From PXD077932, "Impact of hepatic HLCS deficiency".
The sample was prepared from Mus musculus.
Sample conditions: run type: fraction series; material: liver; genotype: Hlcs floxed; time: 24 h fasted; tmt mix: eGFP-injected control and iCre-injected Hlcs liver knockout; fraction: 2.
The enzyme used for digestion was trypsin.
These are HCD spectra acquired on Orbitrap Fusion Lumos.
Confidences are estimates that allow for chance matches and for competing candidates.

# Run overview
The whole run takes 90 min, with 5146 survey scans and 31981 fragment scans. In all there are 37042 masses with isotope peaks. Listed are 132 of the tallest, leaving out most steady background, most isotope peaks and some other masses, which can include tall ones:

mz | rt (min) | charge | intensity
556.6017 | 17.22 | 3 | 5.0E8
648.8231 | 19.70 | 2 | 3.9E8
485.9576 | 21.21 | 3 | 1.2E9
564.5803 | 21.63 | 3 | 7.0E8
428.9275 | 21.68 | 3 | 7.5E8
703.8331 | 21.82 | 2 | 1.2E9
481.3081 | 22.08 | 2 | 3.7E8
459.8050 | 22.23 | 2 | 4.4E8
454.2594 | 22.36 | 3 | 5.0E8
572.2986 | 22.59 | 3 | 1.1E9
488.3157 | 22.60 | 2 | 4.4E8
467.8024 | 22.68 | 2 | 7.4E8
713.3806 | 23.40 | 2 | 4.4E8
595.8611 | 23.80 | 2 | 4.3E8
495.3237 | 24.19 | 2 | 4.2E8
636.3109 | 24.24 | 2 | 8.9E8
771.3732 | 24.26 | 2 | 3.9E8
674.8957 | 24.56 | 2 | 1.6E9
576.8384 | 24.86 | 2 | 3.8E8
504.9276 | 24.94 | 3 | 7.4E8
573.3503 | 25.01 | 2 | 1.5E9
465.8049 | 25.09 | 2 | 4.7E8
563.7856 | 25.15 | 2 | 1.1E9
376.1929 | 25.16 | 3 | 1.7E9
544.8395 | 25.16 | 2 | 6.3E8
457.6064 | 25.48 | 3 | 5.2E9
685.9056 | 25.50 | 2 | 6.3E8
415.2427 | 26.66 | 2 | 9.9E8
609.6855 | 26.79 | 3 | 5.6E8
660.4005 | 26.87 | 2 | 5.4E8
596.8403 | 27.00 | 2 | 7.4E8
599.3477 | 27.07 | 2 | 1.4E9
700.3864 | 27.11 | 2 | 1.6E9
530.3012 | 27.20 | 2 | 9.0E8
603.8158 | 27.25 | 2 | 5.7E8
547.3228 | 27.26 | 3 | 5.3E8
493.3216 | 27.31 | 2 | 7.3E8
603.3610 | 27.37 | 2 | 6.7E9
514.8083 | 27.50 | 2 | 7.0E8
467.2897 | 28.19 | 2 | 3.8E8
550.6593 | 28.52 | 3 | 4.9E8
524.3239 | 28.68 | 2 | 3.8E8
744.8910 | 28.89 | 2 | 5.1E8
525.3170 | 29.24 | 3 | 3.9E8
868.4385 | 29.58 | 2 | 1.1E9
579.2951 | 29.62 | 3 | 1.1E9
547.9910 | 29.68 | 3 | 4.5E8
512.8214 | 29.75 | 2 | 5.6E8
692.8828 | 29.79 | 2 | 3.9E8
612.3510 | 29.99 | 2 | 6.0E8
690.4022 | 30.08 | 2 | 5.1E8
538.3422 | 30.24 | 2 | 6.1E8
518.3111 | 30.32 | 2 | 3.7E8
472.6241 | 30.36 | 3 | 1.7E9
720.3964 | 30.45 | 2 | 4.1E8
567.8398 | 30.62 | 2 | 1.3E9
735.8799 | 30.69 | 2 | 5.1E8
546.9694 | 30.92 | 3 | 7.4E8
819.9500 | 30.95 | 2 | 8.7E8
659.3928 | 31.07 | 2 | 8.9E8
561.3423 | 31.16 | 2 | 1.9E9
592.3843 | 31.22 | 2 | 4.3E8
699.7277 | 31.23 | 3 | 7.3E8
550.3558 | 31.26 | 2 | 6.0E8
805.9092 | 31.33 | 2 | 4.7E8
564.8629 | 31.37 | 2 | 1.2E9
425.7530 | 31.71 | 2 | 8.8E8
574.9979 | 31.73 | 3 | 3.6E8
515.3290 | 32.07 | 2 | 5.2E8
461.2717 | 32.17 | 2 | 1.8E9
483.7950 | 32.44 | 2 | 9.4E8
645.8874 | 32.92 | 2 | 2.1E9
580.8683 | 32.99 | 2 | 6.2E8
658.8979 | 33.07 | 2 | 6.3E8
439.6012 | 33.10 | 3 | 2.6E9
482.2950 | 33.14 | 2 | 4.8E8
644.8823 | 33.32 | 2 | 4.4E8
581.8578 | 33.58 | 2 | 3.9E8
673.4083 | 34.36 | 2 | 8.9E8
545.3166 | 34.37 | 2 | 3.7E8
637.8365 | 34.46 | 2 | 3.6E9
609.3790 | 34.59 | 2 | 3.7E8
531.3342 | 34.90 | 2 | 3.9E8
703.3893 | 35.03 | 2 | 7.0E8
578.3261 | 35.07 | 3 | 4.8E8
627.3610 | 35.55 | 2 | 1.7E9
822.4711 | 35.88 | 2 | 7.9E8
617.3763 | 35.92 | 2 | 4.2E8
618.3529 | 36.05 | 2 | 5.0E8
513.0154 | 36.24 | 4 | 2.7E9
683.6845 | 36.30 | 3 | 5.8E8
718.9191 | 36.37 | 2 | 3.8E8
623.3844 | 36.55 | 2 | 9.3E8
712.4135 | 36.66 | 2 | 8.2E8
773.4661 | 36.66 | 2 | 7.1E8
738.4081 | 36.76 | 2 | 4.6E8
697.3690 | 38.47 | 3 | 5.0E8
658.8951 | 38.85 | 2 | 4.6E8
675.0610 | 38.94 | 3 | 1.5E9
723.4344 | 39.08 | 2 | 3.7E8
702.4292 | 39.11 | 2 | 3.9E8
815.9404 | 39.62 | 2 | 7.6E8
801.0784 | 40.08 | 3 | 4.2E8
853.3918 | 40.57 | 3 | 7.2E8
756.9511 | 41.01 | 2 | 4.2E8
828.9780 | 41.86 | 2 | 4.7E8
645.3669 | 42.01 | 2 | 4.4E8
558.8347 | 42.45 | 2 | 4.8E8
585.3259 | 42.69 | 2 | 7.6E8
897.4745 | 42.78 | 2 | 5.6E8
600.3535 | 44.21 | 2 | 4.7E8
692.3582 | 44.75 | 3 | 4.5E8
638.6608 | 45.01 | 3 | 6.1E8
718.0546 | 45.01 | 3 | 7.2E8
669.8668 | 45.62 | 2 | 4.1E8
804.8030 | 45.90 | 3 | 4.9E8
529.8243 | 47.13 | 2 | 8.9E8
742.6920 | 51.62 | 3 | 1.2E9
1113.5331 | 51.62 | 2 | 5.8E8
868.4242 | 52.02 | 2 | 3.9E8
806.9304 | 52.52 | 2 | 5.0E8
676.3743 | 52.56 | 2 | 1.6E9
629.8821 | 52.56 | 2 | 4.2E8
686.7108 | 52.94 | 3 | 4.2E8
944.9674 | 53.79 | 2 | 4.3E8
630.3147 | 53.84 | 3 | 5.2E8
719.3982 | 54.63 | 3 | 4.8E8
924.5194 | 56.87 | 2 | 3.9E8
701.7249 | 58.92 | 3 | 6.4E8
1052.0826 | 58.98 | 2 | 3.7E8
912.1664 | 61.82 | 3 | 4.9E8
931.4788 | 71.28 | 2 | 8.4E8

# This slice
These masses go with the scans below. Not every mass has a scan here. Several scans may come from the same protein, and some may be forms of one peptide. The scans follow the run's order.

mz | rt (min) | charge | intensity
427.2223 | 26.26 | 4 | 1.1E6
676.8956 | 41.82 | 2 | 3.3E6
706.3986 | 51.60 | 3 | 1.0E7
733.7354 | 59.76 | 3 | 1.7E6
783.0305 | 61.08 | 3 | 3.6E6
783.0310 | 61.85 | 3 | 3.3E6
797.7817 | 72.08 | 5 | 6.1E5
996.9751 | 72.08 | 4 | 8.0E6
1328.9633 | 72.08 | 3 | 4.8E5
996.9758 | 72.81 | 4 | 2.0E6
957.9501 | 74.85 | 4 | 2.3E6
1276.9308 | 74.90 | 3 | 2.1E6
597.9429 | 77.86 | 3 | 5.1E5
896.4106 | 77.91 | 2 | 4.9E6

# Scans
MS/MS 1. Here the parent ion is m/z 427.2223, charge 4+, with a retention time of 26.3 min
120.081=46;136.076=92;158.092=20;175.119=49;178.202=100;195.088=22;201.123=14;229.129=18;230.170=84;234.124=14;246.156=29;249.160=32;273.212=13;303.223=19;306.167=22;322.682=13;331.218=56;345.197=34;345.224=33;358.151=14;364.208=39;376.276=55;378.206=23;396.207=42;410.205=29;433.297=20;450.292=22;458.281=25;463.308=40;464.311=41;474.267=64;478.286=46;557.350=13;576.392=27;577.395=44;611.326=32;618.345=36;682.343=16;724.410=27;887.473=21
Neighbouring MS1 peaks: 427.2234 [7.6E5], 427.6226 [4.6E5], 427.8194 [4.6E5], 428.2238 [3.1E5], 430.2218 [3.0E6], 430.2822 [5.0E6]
What each peak is: 120.08: imm. F, 136.08: imm. Y, 158.09: y1-NH3, 175.12: y1, 195.09: int GH, 229.13: y2-NH3, 230.17: intact tag, 246.16: y2, 303.22: a1, 306.17: y5^2, 331.22: b1, 345.22: y3, 358.15: int GHY, 410.21: b5^2, 450.29: a2, 474.27: y4, 478.29: b2, 611.33: y5, 618.35: b4-CH4SO, 682.34: b4, 724.41: y6, 887.47: y7
Candidates:
- [TMT6plex]-TFM[Oxidation]GHYLHEVAR: 99%

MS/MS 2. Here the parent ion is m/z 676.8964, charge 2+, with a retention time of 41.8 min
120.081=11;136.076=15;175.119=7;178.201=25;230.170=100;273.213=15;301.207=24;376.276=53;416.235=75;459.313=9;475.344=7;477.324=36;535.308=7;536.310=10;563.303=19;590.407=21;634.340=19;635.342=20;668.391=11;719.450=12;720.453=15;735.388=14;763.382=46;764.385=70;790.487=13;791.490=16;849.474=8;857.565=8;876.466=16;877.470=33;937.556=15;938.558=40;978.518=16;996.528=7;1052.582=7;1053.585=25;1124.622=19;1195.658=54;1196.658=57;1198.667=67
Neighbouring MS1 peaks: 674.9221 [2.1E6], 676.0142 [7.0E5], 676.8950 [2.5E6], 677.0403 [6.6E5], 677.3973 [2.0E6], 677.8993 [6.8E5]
What each peak is: 120.08: imm. F, 230.17: intact tag, 273.21: a1, 301.21: b1, 376.28: y1, 416.24: b2, 459.31: y2-H2O, 477.32: y2, 535.31: a3, 563.30: b3, 590.41: y3, 634.34: b4, 719.45: y4, 735.39: a5, 763.38: b5, 790.49: y5, 876.47: b6, 937.56: y6, 1052.58: y7
Candidates:
- [TMT6plex]-ADFAEITK[TMT6plex]: 99%

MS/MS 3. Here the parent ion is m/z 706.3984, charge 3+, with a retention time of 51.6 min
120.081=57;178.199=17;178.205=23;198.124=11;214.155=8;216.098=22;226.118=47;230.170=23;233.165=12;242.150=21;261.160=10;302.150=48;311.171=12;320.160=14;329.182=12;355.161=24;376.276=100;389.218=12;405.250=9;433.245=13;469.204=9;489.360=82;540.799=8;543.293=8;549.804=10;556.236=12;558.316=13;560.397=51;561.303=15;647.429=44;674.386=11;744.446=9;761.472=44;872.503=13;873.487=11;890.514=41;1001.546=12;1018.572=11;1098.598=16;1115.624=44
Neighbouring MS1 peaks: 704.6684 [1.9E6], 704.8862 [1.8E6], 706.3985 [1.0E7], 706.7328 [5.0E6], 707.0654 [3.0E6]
What each peak is: no ion series assigned
Candidates: unassigned

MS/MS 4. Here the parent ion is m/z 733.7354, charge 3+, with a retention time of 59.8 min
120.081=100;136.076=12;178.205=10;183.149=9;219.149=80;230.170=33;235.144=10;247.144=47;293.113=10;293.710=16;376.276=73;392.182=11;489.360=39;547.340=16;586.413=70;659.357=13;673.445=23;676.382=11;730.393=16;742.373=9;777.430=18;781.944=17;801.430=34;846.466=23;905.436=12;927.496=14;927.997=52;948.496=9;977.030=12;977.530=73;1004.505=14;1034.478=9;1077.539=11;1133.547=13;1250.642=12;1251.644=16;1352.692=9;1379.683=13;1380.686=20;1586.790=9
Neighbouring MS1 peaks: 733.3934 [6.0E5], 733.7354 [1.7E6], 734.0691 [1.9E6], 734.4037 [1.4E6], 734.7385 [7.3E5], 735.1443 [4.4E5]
What each peak is: 120.08: imm. F, 136.08: imm. Y, 219.15: a2, 230.17: intact tag, 247.14: b2, 293.11: int YE, 293.71: y3^2, 376.28: y1, 392.18: int VYE, 489.36: y2, 586.41: y3, 673.45: y4, 927.50: y13^2, 977.03: y14^2, 1250.64: b10, 1251.64: b10+i, 1379.68: b11, 1380.69: b11+i
Candidates:
- FVVYEVLREDEFSPLK[TMT6plex]: 99%

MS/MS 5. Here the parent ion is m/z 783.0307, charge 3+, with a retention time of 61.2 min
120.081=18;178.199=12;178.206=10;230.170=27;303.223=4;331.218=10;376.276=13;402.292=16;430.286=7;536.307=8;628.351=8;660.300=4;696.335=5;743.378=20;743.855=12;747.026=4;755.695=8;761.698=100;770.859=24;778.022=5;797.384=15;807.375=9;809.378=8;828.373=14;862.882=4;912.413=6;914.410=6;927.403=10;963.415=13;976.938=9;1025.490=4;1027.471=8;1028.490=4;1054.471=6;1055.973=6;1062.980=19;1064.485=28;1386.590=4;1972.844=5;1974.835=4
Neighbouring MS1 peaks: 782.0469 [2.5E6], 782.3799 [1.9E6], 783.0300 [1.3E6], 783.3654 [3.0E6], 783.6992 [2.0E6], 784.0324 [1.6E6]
What each peak is: 120.08: imm. F, 230.17: intact tag, 303.22: a1, 331.22: b1, 376.28: y1, 402.29: a2, 430.29: b2, 536.31: y2, 628.35: b4-CH4SO, 696.34: y3, 743.38: b5-CH4SO, 761.70: precursor-CH4SO^3, 770.86: y10^2, 797.38: y4, 807.38: b5, 828.37: y11^2, 1025.49: b7
Candidates:
- [TMT6plex]-TVM[Oxidation]DDFAQFLDTC[Carbamidomethyl]C[Carbamidomethyl]K[TMT6plex] and a sodium ion in place of a proton (+21.982 Da), position not fixed by the fragments: 90%

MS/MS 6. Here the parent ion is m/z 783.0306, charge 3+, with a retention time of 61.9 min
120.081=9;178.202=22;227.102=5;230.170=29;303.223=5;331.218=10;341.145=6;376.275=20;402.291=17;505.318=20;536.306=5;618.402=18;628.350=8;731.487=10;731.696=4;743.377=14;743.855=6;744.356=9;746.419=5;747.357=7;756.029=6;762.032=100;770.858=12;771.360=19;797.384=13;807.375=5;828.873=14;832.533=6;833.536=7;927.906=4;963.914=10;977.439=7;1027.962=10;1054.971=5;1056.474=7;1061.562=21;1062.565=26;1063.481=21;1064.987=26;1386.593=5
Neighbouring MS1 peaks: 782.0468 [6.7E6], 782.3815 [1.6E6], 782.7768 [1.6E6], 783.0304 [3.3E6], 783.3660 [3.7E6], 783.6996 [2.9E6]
What each peak is: 120.08: imm. F, 230.17: intact tag, 303.22: a1, 331.22: b1, 376.28: y1, 402.29: a2, 536.31: y2, 628.35: b4-CH4SO, 743.38: b5-CH4SO, 770.86: y10^2, 771.36: y10^2+i, 797.38: y4, 807.38: b5
Candidates:
- [TMT6plex]-TVM[Oxidation]DDFAQFLDTC[Carbamidomethyl]C[Carbamidomethyl]K[TMT6plex] with a sodium ion in place of a proton (+21.982 Da) (unlocalised): 40%
- other: 60%

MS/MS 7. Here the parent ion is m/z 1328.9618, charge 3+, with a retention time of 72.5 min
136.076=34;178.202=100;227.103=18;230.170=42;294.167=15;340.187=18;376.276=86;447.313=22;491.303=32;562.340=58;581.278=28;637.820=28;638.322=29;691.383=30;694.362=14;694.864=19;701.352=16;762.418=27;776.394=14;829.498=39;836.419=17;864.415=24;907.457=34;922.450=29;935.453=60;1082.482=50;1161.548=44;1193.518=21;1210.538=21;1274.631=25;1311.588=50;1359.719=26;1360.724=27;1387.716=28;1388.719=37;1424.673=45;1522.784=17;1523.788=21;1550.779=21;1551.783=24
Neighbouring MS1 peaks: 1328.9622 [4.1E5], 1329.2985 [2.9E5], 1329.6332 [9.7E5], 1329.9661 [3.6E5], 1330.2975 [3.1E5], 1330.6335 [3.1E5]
What each peak is: 136.08: imm. Y, 227.10: int PE, 230.17: intact tag, 294.17: b2, 340.19: int PEL, 376.28: y1, 491.30: y2, 562.34: y3, 581.28: b9^2, 637.82: b10^2, 638.32: b10^2+i, 691.38: y4, 694.36: b11^2, 694.86: b11^2+i, 701.35: b5, 762.42: y5, 836.42: a6, 864.42: b6, 907.46: a7, 922.45: y6, 935.45: b7, 1082.48: y7, 1161.55: b9, 1193.52: y8-NH3, 1210.54: y8, 1274.63: b10, 1311.59: y9, 1359.72: a11, 1360.72: a11+i, 1387.72: b11, 1388.72: b11+i, 1424.67: y10, 1522.78: a12, 1523.79: a12+i, 1550.78: b12, 1551.78: b12+i
Candidates:
- RHPYFYAPELLYYAEQYNEILTQC[Carbamidomethyl]C[Carbamidomethyl]AEADK[TMT6plex]: 99%

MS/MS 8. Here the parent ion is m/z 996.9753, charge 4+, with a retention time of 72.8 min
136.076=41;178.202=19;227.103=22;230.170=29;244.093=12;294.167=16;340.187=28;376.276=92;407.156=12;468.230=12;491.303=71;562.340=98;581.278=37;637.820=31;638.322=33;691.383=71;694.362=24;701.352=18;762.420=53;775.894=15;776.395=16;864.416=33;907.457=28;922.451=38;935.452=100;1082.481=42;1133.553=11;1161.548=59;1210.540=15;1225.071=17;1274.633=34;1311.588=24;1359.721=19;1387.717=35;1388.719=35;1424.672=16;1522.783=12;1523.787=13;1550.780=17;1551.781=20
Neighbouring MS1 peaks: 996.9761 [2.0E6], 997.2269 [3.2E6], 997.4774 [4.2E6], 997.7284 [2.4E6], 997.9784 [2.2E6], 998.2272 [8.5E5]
The same neutral mass as scan 7, at another charge and at about the same time. Shared peaks include scan 7's y3, y4, y5, y6, y7, y8, y9 and y10.
What each peak is: 136.08: imm. Y, 227.10: int PE, 230.17: intact tag, 244.09: int NE, 294.17: b2, 340.19: int PEL, 376.28: y1, 407.16: int YNE, 468.23: b7^2, 491.30: y2, 562.34: y3, 581.28: b9^2, 637.82: b10^2, 638.32: b10^2+i, 691.38: y4, 694.36: b11^2, 701.35: b5, 762.42: y5, 775.89: b12^2, 776.40: b12^2+i, 864.42: b6, 907.46: a7, 922.45: y6, 935.45: b7, 1082.48: y7, 1133.55: a9, 1161.55: b9, 1210.54: y8, 1274.63: b10, 1311.59: y9, 1359.72: a11, 1387.72: b11, 1388.72: b11+i, 1424.67: y10, 1522.78: a12, 1523.79: a12+i, 1550.78: b12, 1551.78: b12+i
Candidates:
- RHPYFYAPELLYYAEQYNEILTQC[Carbamidomethyl]C[Carbamidomethyl]AEADK[TMT6plex]: 99%

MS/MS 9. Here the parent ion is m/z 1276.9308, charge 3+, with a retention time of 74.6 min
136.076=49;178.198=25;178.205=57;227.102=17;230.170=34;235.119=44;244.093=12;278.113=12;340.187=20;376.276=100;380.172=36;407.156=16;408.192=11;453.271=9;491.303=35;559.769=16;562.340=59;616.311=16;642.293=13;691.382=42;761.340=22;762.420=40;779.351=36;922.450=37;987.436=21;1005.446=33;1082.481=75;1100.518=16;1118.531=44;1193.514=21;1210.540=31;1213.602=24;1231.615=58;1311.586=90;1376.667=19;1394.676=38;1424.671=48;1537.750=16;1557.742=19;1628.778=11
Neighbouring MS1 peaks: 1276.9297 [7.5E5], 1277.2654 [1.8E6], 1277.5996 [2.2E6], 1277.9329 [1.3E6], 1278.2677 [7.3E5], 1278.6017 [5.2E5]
Relative to scan 7, the neutral mass is about 156.09 Da lighter. Shared peaks include that scan's y3, y4, y5, y6, y7, y8, y9 and y10. Shifted by that mass, divided by the ion's charge: scan 7's b7 to 779.35 (b6 here), b9 to 1005.45 (b8 here), b10 to 1118.53 (b9 here), b10^2 to 559.77 (b9^2 here), b11 to 1231.62 (b10 here).
What each peak is: 136.08: imm. Y, 227.10: int PE, 230.17: intact tag, 235.12: b2, 244.09: int NE, 278.11: int YN, 340.19: int PEL, 376.28: y1, 380.17: b3-H2O, 407.16: int YNE, 408.19: int PYF, 453.27: int PELL, 491.30: y2, 559.77: b9^2, 562.34: y3, 616.31: b10^2, 642.29: int PYFYA, 691.38: y4, 761.34: b6-H2O, 762.42: y5, 779.35: b6, 922.45: y6, 987.44: b8-H2O, 1005.45: b8, 1082.48: y7, 1100.52: b9-H2O, 1118.53: b9, 1193.51: y8-NH3, 1210.54: y8, 1213.60: b10-H2O, 1231.62: b10, 1311.59: y9, 1376.67: b11-H2O, 1394.68: b11, 1424.67: y10, 1537.75: y11, 1557.74: b12, 1628.78: b13
Candidates:
- HPYFYAPELLYYAEQYNEILTQC[Carbamidomethyl]C[Carbamidomethyl]AEADK[TMT6plex]: 99%

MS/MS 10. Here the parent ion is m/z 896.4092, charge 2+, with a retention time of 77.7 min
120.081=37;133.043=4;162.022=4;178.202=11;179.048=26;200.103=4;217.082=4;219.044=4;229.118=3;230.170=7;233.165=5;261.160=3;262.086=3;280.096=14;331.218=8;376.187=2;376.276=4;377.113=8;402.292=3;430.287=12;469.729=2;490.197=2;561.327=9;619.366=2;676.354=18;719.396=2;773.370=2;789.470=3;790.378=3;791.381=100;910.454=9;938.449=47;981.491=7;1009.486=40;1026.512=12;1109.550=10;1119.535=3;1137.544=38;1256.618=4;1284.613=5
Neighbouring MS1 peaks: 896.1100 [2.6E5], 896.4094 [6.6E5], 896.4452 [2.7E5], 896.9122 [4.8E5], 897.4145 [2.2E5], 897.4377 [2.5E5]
What each peak is: 120.08: imm. F, 133.04: imm. C(cam), 179.05: y1, 200.10: int AQ, 217.08: int DT, 229.12: int LD, 230.17: intact tag, 233.17: int FL-CO, 261.16: int FL, 262.09: y2-H2O, 280.10: y2, 331.22: b1, 376.19: int FLD, 377.11: y3-H2O, 402.29: a2, 430.29: b2, 490.20: y4-H2O, 561.33: b3, 676.35: b4, 773.37: b5-H2O, 791.38: b5, 910.45: a6, 938.45: b6, 981.49: a7, 1009.49: b7, 1109.55: a8, 1119.54: b8-H2O, 1137.54: b8, 1256.62: a9, 1284.61: b9
Candidates:
- [TMT6plex]-TVMDDFAQFLDTC[Carbamidomethyl]: 99%

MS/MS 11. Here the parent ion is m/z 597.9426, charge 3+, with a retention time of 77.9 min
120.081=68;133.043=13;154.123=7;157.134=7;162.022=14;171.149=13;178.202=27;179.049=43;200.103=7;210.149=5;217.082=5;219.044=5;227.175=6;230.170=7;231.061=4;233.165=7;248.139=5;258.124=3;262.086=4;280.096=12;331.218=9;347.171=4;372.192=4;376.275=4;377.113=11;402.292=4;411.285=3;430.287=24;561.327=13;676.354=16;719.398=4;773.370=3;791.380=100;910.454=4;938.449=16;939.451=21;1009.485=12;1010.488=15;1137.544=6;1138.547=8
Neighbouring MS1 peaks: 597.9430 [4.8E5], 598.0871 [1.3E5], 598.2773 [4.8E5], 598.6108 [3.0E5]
Same neutral mass as scan 10, at another charge and at about the same time. Recurring here: scan 10's b3, b4, b5, b6, b7, b8, y1 and y2.
What each peak is: 120.08: imm. F, 133.04: imm. C(cam), 179.05: y1, 200.10: int AQ, 217.08: int DT, 230.17: intact tag, 231.06: int DD, 262.09: y2-H2O, 280.10: y2, 331.22: b1, 347.17: int FAQ, 377.11: y3-H2O, 402.29: a2, 430.29: b2, 561.33: b3, 676.35: b4, 773.37: b5-H2O, 791.38: b5, 910.45: a6, 938.45: b6, 1009.49: b7, 1010.49: b7+i, 1137.54: b8, 1138.55: b8+i
Candidates:
- [TMT6plex]-TVMDDFAQFLDTC[Carbamidomethyl]: 99%

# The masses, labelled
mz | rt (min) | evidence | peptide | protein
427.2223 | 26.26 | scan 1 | [TMT6plex]-TFM[Oxidation]GHYLHEVAR | Alb
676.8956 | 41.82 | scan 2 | [TMT6plex]-ADFAEITK[TMT6plex] | Alb
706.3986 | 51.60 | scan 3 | unknown | -
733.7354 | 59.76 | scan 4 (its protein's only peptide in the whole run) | FVVYEVLREDEFSPLK[TMT6plex] | Uap1 (rests on one peptide)
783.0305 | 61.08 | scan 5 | [TMT6plex]-TVM[Oxidation]DDFAQFLDTC[Carbamidomethyl]C[Carbamidomethyl]K[TMT6plex] and a sodium ion in place of a proton (+21.982 Da), position not fixed by the fragments | Alb
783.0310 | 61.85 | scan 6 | [TMT6plex]-TVM[Oxidation]DDFAQFLDTC[Carbamidomethyl]C[Carbamidomethyl]K[TMT6plex] with a sodium ion in place of a proton (+21.982 Da); the site is not settled (only a guess) | Alb, if the peptide is right
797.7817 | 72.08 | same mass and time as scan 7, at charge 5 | RHPYFYAPELLYYAEQYNEILTQC[Carbamidomethyl]C[Carbamidomethyl]AEADK[TMT6plex] | Alb
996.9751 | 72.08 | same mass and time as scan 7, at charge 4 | RHPYFYAPELLYYAEQYNEILTQC[Carbamidomethyl]C[Carbamidomethyl]AEADK[TMT6plex] | Alb
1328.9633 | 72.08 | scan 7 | RHPYFYAPELLYYAEQYNEILTQC[Carbamidomethyl]C[Carbamidomethyl]AEADK[TMT6plex] | Alb
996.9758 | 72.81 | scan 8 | RHPYFYAPELLYYAEQYNEILTQC[Carbamidomethyl]C[Carbamidomethyl]AEADK[TMT6plex] | Alb
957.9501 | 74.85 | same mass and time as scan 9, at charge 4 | HPYFYAPELLYYAEQYNEILTQC[Carbamidomethyl]C[Carbamidomethyl]AEADK[TMT6plex] | Alb
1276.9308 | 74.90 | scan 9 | HPYFYAPELLYYAEQYNEILTQC[Carbamidomethyl]C[Carbamidomethyl]AEADK[TMT6plex] | Alb
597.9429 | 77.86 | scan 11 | [TMT6plex]-TVMDDFAQFLDTC[Carbamidomethyl] | Alb
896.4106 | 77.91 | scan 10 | [TMT6plex]-TVMDDFAQFLDTC[Carbamidomethyl] | Alb

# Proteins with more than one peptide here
- Scans 1, 2, 5, 7, 8, 9, 10 and 11: 6 peptides of Albumin (Alb, P07724). These scans cover residues 157-198, 250-257 and 570-584 of its 608 residues. Scan 6 may belong here too.